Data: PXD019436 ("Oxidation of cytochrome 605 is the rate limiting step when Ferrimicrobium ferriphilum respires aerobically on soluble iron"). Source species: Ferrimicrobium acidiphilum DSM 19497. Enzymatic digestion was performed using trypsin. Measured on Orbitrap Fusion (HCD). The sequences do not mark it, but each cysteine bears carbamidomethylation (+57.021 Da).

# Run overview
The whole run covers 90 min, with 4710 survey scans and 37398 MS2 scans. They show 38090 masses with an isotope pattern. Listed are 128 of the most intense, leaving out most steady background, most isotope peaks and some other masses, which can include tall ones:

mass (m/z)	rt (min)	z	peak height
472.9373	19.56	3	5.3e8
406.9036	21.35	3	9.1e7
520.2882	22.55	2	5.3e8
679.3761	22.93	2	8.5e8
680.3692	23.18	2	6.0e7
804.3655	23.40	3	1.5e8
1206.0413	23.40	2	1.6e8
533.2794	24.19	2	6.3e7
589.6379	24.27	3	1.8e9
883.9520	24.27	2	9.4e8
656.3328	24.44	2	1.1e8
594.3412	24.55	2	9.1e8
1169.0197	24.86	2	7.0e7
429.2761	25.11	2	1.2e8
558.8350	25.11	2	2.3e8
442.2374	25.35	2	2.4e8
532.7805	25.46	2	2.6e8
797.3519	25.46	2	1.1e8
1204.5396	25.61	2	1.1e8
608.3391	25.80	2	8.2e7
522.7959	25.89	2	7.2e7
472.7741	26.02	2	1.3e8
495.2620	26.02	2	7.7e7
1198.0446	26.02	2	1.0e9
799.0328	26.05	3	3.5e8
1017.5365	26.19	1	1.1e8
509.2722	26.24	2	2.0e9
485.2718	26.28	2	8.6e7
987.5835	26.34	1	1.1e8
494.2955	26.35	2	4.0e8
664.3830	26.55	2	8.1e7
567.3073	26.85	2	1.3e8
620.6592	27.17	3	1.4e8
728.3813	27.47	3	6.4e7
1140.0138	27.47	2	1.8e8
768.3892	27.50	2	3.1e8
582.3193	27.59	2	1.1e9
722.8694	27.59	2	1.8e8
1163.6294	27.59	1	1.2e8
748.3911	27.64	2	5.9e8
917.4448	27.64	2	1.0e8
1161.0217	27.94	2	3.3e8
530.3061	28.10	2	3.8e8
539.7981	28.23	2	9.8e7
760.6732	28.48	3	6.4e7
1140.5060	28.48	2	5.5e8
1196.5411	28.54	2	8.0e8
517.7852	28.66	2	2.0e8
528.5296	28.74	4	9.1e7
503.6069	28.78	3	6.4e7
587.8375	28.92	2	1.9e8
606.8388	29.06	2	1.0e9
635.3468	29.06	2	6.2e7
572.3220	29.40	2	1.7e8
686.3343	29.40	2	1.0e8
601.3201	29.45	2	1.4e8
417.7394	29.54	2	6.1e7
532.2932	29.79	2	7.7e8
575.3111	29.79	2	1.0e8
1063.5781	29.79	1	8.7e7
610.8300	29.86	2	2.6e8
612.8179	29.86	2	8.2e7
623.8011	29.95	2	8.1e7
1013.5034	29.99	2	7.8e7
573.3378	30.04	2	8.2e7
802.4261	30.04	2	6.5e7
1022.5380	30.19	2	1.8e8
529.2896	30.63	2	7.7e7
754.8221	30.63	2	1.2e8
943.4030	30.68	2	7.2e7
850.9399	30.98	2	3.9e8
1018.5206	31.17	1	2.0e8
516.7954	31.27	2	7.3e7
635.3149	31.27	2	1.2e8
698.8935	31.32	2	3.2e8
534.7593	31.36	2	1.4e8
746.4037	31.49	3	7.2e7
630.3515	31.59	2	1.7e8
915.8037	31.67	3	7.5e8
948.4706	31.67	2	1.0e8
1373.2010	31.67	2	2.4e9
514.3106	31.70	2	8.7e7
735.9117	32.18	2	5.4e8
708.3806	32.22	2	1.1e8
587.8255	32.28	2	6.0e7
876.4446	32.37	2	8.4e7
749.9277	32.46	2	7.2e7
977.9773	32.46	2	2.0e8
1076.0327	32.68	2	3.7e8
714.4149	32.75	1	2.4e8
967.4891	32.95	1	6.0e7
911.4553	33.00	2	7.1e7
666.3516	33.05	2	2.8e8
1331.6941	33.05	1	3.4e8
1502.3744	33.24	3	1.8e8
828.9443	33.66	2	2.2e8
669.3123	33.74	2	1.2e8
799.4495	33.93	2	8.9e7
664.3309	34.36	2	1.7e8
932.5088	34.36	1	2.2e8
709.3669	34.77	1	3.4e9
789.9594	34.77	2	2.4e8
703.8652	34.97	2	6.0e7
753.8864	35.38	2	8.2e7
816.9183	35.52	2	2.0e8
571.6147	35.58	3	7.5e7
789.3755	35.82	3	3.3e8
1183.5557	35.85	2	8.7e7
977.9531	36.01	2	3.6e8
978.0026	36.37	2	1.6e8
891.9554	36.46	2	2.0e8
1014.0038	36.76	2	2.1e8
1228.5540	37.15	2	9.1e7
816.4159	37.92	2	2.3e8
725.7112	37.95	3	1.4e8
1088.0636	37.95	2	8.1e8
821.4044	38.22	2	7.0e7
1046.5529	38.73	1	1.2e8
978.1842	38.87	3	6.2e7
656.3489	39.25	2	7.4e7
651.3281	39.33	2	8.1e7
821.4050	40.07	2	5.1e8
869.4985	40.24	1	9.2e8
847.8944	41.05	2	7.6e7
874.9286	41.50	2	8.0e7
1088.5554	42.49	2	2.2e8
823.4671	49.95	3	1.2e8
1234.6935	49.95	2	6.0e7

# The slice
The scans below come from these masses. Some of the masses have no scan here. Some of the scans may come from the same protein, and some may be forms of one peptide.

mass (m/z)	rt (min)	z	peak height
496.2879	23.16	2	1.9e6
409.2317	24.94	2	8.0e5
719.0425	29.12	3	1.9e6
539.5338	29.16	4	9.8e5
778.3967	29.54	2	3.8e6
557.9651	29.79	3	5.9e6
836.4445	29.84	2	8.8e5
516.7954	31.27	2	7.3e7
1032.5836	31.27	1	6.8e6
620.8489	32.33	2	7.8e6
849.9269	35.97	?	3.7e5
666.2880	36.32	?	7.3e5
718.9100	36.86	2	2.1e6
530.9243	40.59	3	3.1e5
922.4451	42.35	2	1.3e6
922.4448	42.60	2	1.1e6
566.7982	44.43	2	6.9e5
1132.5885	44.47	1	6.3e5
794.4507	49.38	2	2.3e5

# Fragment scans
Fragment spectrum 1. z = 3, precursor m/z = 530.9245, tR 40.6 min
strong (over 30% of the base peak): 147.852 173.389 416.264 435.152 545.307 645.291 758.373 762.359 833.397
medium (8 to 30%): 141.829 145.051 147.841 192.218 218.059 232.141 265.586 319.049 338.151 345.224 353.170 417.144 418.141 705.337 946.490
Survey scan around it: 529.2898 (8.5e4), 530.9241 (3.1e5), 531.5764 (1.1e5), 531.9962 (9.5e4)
Peak annotations: no assignments
Candidate peptides: unidentified

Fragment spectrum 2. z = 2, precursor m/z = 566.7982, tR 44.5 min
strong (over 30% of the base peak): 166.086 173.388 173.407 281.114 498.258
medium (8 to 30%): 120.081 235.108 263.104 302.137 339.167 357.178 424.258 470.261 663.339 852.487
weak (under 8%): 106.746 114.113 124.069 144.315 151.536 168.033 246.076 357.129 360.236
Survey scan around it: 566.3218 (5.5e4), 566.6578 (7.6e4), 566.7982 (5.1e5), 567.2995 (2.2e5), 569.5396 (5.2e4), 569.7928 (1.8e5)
Peak annotations: 166.086: y1+ | 281.114: y2+ | 663.339: y6+ | 357.178: b3+ | 470.261: b4+ | 852.487: b8+ | 263.104: y2-H2O+ | 339.167: b3-H2O+ | 302.137: internal SVD | 424.258: internal NLPV | 498.258: internal PVSVD | 120.081: F immonium
Candidate peptides:
1. EINLPVSVDF, very likely
Protein: Hypoxanthine phosphoribosyltransferase (hpt, A0A0D8FUN1)

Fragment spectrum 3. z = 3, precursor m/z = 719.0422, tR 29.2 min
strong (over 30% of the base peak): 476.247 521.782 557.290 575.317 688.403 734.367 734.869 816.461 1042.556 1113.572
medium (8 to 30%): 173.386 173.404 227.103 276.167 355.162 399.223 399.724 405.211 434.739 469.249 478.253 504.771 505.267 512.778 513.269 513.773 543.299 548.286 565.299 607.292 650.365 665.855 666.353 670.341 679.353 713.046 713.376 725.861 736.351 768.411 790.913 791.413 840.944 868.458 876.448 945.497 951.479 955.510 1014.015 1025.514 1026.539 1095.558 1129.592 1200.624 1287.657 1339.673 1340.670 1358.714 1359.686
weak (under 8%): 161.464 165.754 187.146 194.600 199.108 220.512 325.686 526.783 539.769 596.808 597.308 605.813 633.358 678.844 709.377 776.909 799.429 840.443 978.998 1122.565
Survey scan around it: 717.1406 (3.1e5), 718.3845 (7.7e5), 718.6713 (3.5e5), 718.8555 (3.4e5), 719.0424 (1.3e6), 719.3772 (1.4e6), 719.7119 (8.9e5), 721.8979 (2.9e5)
Peak annotations: 276.167: y2+ | 405.211: y3+ | 476.247: y4+ | 575.317: y5+ | 688.403: y6+ | 816.461: y7+ | 945.497: y8+ | 1042.556: y9+ | 521.782: y9++ | 1129.592: y10+ | 565.299: y10++ | 1200.624: y11+ | 1287.657: y12+ | 1014.015: y19++ | 650.365: b6+ | 325.686: b6++ | 399.223: b7++ | 434.739: b8++ | 955.510: b9+ | 478.253: b9++ | 1026.539: b10+ | 513.773: b10++ | 1113.572: b11+ | 557.290: b11++ | 605.813: b12++ | 1339.673: b13+ | 670.341: b13++ | 734.367: b14++ | 790.913: b15++ | 840.443: b16++ | 799.429: y7-NH3+ | 399.724: y7-H2O++ | 512.778: y9-H2O++ | 513.269: y9-NH3++ | 1340.670: y13-H2O+ | 469.249: b9-H2O++ | 504.771: b10-H2O++ | 505.267: b10-NH3++ | 1095.558: b11-H2O+ | 548.286: b11-H2O++ | 596.808: b12-H2O++ | 597.308: b12-NH3++ | 725.861: b14-NH3++ | 713.046: p-H2O+++ | 713.376: p-NH3+++ | 199.108: internal PE-CO | 227.103: internal PE | 355.162: internal PEQ | 734.869: b14++ isotope | 791.413: b15++ isotope | 840.944: b16++ isotope
Candidate peptides:
1. KAELAHFASASPEQIVAETR, near certain
Protein: Glutamine synthetase (glnA1, A0A0D8FVU3)

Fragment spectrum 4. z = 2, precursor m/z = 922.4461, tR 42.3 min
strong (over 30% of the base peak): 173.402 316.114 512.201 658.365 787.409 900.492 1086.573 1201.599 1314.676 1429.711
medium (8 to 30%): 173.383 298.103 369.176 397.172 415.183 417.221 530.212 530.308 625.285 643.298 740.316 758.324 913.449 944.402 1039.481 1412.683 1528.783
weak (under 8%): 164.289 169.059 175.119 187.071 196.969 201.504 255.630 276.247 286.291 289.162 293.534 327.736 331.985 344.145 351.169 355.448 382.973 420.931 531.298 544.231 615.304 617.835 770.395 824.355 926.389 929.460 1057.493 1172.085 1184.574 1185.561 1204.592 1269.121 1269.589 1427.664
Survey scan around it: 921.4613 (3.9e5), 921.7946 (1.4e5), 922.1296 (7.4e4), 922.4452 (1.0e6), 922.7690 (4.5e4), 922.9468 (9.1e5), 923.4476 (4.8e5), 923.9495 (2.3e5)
Peak annotations: 175.119: y1+ | 289.162: y2+ | 417.221: y3+ | 530.308: y4+ | 658.365: y5+ | 787.409: y6+ | 900.492: y7+ | 1086.573: y8+ | 1201.599: y9+ | 1314.676: y10+ | 1429.711: y11+ | 1528.783: y12+ | 187.071: b2+ | 316.114: b3+ | 415.183: b4+ | 530.212: b5+ | 643.298: b6+ | 758.324: b7+ | 944.402: b8+ | 1057.493: b9+ | 1427.664: b12+ | 1184.574: y9-NH3+ | 1412.683: y11-NH3+ | 169.059: b2-H2O+ | 298.103: b3-H2O+ | 397.172: b4-H2O+ | 512.201: b5-H2O+ | 625.285: b6-H2O+ | 740.316: b7-H2O+ | 926.389: b8-H2O+ | 1039.481: b9-H2O+ | 615.304: a6+ | 913.449: p-H2O++ | 344.145: internal EVD
Candidate peptides:
1. EGEVDLDWLQ(+0.98)QLQNR, very likely
Protein: Uncharacterized protein (FEAC_07270, A0A0D8FYP2)

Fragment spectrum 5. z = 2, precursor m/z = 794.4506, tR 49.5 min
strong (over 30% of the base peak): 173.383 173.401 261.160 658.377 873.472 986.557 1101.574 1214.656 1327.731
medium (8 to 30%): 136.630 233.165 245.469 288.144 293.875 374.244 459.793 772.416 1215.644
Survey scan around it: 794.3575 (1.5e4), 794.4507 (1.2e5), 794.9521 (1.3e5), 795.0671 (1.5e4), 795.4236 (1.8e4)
Peak annotations: 658.377: y6+ | 772.416: y7+ | 873.472: y8+ | 986.557: y9+ | 1101.574: y10+ | 1214.656: y11+ | 1327.731: y12+ | 261.160: b2+ | 374.244: b3+ | 233.165: a2+
Candidate peptides:
1. FLLLDLTNPLAAMR, near certain
Protein: Methyltransferase type 11 domain-containing protein (FEAC_01470, A0A0D8FY59)

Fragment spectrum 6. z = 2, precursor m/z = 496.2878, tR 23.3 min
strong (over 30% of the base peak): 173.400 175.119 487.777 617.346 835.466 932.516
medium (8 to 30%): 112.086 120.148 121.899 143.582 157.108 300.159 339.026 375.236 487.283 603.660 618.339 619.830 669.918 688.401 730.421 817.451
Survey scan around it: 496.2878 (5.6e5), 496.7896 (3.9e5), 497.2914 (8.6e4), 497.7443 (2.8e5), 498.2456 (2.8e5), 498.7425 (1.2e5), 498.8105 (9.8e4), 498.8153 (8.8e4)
Peak annotations: 175.119: y1+ | 375.236: y3+ | 688.401: y6+ | 835.466: y7+ | 617.346: b5+ | 730.421: b6+ | 817.451: b7+ | 157.108: y1-H2O+ | 487.283: p-H2O++ | 487.777: p-NH3++ | 112.086: R-NH3 immonium
Candidate peptides:
1. RFIAELSR, near certain
Protein: Putative pre-16S rRNA nuclease (yrrK, A0A0D8FY74)

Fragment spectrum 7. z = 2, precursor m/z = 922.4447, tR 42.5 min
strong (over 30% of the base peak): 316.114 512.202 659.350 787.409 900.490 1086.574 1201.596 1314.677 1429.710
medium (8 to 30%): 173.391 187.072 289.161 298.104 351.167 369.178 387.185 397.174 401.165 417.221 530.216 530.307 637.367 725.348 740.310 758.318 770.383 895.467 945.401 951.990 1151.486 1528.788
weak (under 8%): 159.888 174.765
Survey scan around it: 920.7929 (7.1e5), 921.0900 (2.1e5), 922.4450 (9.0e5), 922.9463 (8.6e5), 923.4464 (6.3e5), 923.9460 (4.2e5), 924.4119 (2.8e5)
Same precursor as scan 4 and at about the same time. A modification may sit on another residue here, which would move the fragments between the two sites. The peaks in common include that scan's y4+, y6+, y7+, y8+, y9+, y10+, y11+ and y12+.
Peak annotations: 289.161: y2+ | 417.221: y3+ | 530.307: y4+ | 659.350: y5+ | 787.409: y6+ | 900.490: y7+ | 1086.574: y8+ | 1201.596: y9+ | 1314.677: y10+ | 1429.710: y11+ | 1528.788: y12+ | 187.072: b2+ | 316.114: b3+ | 530.216: b5+ | 758.318: b7+ | 770.383: y6-NH3+ | 298.104: b3-H2O+ | 397.174: b4-H2O+ | 512.202: b5-H2O+ | 740.310: b7-H2O+ | 401.165: internal GEVD
Candidate peptides:
1. EGEVDLDWLQQ(+0.98)LQNR, near certain
Protein: Uncharacterized protein (FEAC_07270, A0A0D8FYP2)

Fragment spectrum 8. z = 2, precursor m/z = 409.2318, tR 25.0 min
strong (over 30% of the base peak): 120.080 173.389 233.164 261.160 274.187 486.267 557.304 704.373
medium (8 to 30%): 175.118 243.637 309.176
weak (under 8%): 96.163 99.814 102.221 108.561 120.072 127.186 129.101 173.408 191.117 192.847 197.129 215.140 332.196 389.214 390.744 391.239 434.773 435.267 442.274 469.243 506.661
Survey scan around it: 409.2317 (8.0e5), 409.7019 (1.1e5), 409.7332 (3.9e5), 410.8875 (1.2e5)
Peak annotations: 175.118: y1+ | 274.187: y2+ | 389.214: y3+ | 486.267: y4+ | 243.637: y4++ | 557.304: y5+ | 704.373: y6+ | 261.160: b2+ | 332.196: b3+ | 469.243: y4-NH3+ | 233.164: a2+ | 120.080: F immonium
Candidate peptides:
1. IFAPDVR, near certain
Protein: Inner membrane metabolite transport protein YdjE (ydjE, A0A0D8FVL2)

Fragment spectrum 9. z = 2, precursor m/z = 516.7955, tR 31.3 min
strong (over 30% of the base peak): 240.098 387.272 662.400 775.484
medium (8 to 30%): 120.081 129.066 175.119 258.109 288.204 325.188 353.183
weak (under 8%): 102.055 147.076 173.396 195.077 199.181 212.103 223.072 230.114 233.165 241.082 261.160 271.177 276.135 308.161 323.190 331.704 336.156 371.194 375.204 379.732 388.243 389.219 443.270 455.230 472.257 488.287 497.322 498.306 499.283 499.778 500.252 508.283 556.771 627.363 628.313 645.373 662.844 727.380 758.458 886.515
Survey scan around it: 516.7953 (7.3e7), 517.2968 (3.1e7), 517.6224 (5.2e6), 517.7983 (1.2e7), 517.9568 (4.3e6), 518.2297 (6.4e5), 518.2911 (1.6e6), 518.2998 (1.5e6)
Peak annotations: 175.119: y1+ | 288.204: y2+ | 387.272: y3+ | 662.400: y5+ | 331.704: y5++ | 775.484: y6+ | 388.243: y6++ | 258.109: b2+ | 371.194: b3+ | 271.177: y2-NH3+ | 497.322: y4-H2O+ | 498.306: y4-NH3+ | 645.373: y5-NH3+ | 323.190: y5-NH3++ | 758.458: y6-NH3+ | 379.732: y6-NH3++ | 886.515: y7-NH3+ | 240.098: b2-H2O+ | 241.082: b2-NH3+ | 353.183: b3-H2O+ | 500.252: b4-H2O+ | 628.313: b5-H2O+ | 727.380: b6-H2O+ | 102.055: a1+ | 230.114: a2+ | 508.283: p-NH3++ | 233.165: internal IF-CO | 261.160: internal IF | 276.135: internal FQ | 375.204: internal FQV | 389.219: internal QIF | 488.287: internal IFQV | 120.081: F immonium
Candidate peptides:
1. EQIFQVIR, near certain
Protein: Acyl carrier protein (acpP1, A0A0D8FWQ1)

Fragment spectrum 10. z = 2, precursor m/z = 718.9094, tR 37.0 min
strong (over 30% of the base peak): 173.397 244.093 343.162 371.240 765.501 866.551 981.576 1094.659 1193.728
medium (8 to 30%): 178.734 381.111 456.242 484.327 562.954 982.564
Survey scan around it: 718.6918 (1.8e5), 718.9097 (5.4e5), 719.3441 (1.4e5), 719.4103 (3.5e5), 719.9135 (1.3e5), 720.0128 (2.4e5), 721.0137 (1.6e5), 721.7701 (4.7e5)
Peak annotations: 371.240: y3+ | 484.327: y4+ | 765.501: y7+ | 866.551: y8+ | 981.576: y9+ | 1094.659: y10+ | 1193.728: y11+ | 244.093: b2+ | 343.162: b3+ | 456.242: b4+
Candidate peptides:
1. DQVLDTPALLPVR, near certain
Protein: phosphoribosylaminoimidazolesuccinocarboxamide synthase (purC1, A0A0D8FWD6)

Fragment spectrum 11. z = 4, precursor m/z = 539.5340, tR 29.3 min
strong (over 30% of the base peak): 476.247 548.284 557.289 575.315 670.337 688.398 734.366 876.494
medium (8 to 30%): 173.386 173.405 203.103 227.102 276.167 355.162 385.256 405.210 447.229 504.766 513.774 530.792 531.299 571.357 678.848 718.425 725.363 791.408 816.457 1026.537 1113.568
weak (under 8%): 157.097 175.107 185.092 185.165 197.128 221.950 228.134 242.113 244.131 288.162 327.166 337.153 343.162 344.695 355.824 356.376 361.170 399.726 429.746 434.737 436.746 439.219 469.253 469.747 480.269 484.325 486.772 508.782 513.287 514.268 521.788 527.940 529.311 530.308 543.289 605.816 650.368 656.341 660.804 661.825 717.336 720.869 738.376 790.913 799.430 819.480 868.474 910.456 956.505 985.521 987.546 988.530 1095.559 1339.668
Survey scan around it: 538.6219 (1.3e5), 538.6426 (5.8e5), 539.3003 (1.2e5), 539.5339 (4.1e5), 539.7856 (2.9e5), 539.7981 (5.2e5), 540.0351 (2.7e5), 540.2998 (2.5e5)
The same neutral mass as scan 3, at another charge and at about the same time. Shared peaks include scan 3's b15++, y2+, y3+, y4+, y5+, y6+, y7+ and y9++.
Peak annotations: 276.167: y2+ | 405.210: y3+ | 476.247: y4+ | 575.315: y5+ | 288.162: y5++ | 688.398: y6+ | 816.457: y7+ | 521.788: y9++ | 548.284: y15+++ | 650.368: b6+ | 868.474: b8+ | 434.737: b8++ | 1026.537: b10+ | 513.774: b10++ | 1113.568: b11+ | 557.289: b11++ | 605.816: b12++ | 1339.668: b13+ | 670.337: b13++ | 447.229: b13+++ | 734.366: b14++ | 790.913: b15++ | 799.430: y7-NH3+ | 399.726: y7-H2O++ | 469.253: b9-H2O++ | 469.747: b9-NH3++ | 504.766: b10-H2O++ | 1095.559: b11-H2O+ | 661.825: b13-NH3++ | 725.363: b14-H2O++ | 157.097: internal SP-CO | 185.092: internal SP | 227.102: internal PE | 337.153: internal PEQ-H2O | 343.162: internal SASP | 355.162: internal PEQ | 791.408: b15++ isotope
Candidate peptides:
1. KAELAHFASASPEQIVAETR, near certain
Protein: Glutamine synthetase (glnA1, A0A0D8FVU3)
Likely co-fragmented peptide: TTGTFSVPIR, charge 2, m/z 539.80; its peaks: 203.103: b2+ | 361.170: b4+ | 385.256: y3+ | 484.325: y4+ | 571.357: y5+ | 718.425: y6+ | 876.494: y8+

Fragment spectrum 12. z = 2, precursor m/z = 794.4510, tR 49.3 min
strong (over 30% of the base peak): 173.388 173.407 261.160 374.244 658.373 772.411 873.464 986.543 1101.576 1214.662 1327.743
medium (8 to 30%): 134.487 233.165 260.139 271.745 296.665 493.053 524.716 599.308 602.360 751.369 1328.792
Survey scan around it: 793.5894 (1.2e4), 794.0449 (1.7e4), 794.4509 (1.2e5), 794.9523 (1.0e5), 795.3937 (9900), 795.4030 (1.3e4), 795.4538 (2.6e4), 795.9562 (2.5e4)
Same precursor as scan 5 and at about the same time. Recurring here: that scan's b3+, y6+, y7+, y8+, y9+, y10+, y11+ and y12+.
Peak annotations: 658.373: y6+ | 772.411: y7+ | 873.464: y8+ | 986.543: y9+ | 1101.576: y10+ | 1214.662: y11+ | 1327.743: y12+ | 261.160: b2+ | 374.244: b3+ | 602.360: b5+ | 233.165: a2+
Candidate peptides:
1. FLLLDLTNPLAAMR, near certain
Protein: Methyltransferase type 11 domain-containing protein (FEAC_01470, A0A0D8FY59)

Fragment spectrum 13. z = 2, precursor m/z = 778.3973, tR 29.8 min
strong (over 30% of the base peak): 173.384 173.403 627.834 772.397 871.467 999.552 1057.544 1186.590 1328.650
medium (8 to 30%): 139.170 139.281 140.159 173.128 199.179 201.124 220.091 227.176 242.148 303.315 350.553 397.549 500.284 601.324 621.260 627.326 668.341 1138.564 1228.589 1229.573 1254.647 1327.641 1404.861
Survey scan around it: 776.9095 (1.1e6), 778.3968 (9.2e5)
Peak annotations: 500.284: y5+ | 772.397: y8+ | 871.467: y9+ | 1057.544: y10+ | 1186.590: y11+ | 242.148: b3+
Candidate peptides:
1. GALQEWVGNTGPAQK, near certain
Protein: phosphoribosylaminoimidazolesuccinocarboxamide synthase (purC1, A0A0D8FWD6)

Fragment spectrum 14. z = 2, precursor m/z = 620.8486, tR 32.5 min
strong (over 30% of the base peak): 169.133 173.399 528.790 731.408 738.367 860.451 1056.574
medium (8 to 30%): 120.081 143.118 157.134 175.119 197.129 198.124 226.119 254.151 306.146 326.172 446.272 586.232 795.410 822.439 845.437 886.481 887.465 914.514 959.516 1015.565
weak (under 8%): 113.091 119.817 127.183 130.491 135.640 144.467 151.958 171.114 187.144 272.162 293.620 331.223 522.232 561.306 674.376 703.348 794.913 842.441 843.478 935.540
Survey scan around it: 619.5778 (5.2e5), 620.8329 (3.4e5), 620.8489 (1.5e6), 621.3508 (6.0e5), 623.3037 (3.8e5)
Peak annotations: 175.119: y1+ | 446.272: y4+ | 561.306: y5+ | 674.376: y6+ | 731.408: y7+ | 860.451: y8+ | 959.516: y9+ | 1056.574: y10+ | 528.790: y10++ | 842.441: y8-H2O+ | 157.134: a2+ | 143.118: internal GL-CO | 169.133: internal PV-CO | 171.114: internal GL | 197.129: internal PV | 254.151: internal SAL-H2O | 272.162: internal SAL | 326.172: internal PVE
Candidate peptides:
1. AIPVEGLDSALR, near certain
Protein: Glutamine synthetase (glnA1, A0A0D8FVU3)

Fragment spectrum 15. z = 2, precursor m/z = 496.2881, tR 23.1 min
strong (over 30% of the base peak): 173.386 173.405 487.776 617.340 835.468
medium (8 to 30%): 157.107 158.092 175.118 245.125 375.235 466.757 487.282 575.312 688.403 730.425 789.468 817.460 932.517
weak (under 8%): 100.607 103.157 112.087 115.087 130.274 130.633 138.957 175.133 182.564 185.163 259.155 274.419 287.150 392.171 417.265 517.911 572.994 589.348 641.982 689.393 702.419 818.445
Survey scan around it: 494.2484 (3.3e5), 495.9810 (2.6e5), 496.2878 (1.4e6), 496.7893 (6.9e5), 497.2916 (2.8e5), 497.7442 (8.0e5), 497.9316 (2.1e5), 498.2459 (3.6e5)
Same precursor as scan 6 and at about the same time. Recurring here: scan 6's b5+, b6+, b7+, y1+, y3+, y6+ and y7+.
Peak annotations: 175.118: y1+ | 375.235: y3+ | 575.312: y5+ | 688.403: y6+ | 835.468: y7+ | 417.265: b3+ | 617.340: b5+ | 730.425: b6+ | 817.460: b7+ | 157.107: y1-H2O+ | 158.092: y1-NH3+ | 245.125: y2-NH3+ | 818.445: y7-NH3+ | 287.150: b2-NH3+ | 589.348: a5+ | 487.282: p-H2O++ | 487.776: p-NH3++ | 112.087: R-NH3 immonium
Candidate peptides:
1. RFIAELSR, near certain
Protein: Putative pre-16S rRNA nuclease (yrrK, A0A0D8FY74)

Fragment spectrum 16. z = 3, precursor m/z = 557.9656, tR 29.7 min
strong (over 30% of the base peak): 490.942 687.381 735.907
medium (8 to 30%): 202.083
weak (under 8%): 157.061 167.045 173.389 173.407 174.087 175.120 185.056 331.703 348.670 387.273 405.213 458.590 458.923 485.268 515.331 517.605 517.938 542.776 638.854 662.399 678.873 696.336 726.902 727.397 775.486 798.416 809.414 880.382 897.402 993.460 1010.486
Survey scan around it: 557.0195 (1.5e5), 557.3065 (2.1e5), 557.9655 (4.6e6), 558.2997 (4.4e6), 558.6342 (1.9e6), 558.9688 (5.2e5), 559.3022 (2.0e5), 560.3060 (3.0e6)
Compared with scan 9, this peptide measures about 639.30 Da heavier. Recurring here: scan 9's y1+, y3+, y5+, y5++ and y6+. Shifted by that mass: that scan's b2+ to 897.402 (b8+ here), b3+ to 1010.486 (b9+ here).
Peak annotations: 175.120: y1+ | 387.273: y3+ | 515.331: y4+ | 662.399: y5+ | 331.703: y5++ | 775.486: y6+ | 638.854: y10++ | 687.381: y11++ | 458.590: y11+++ | 735.907: y12++ | 490.942: y12+++ | 202.083: b2+ | 897.402: b8+ | 1010.486: b9+ | 678.873: y11-NH3++ | 726.902: y12-H2O++ | 727.397: y12-NH3++ | 185.056: b2-NH3+ | 880.382: b8-NH3+ | 993.460: b9-NH3+ | 174.087: a2+ | 696.336: internal PPSREQ(+0.98) | 458.923: y11+++ isotope
Candidate peptides:
1. SNPPSREQ(+0.98)IFQVIR, very likely
Protein: Acyl carrier protein (acpP1, A0A0D8FWQ1)

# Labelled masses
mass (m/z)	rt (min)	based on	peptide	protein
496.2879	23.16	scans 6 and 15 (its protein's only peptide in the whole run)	RFIAELSR	yrrK (rests on one peptide)
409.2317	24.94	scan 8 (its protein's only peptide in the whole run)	IFAPDVR	ydjE (rests on one peptide)
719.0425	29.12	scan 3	KAELAHFASASPEQIVAETR	glnA1
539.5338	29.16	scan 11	KAELAHFASASPEQIVAETR	glnA1
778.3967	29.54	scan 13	GALQEWVGNTGPAQK	purC1
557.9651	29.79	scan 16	SNPPSREQ(+0.98)IFQVIR	acpP1
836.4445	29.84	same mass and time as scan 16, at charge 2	SNPPSREQ(+0.98)IFQVIR	acpP1
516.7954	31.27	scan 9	EQIFQVIR	acpP1
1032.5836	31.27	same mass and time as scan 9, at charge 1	EQIFQVIR	acpP1
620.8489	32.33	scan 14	AIPVEGLDSALR	glnA1
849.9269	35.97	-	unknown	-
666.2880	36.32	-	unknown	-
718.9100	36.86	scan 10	DQVLDTPALLPVR	purC1
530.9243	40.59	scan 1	unknown	-
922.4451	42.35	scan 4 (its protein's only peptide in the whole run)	EGEVDLDWLQ(+0.98)QLQNR	Uncharacterized protein (A0A0D8FYP2) (rests on one peptide)
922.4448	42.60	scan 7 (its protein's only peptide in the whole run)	EGEVDLDWLQQ(+0.98)LQNR	Uncharacterized protein (A0A0D8FYP2) (rests on one peptide)
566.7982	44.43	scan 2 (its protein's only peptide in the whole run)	EINLPVSVDF	hpt (rests on one peptide)
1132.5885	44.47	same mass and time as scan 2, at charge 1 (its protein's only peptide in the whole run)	EINLPVSVDF	hpt (rests on one peptide)
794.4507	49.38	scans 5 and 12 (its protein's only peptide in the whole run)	FLLLDLTNPLAAMR	Methyltransferase type 11 domain-containing protein (A0A0D8FY59) (rests on one peptide)

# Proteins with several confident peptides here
- Scans 3, 11 and 14: 2 peptides of Glutamine synthetase (glnA1, A0A0D8FVU3). These scans cover residues 44-55 and 430-449 of its 452 residues.
- Scans 9 and 16: 2 peptides of Acyl carrier protein (acpP1, A0A0D8FWQ1). These scans cover residues 2-15 of its 92 residues.
- Scans 10 and 13: 2 peptides of phosphoribosylaminoimidazolesuccinocarboxamide synthase (purC1, A0A0D8FWD6). These scans cover residues 135-147 and 238-252 of its 302 residues.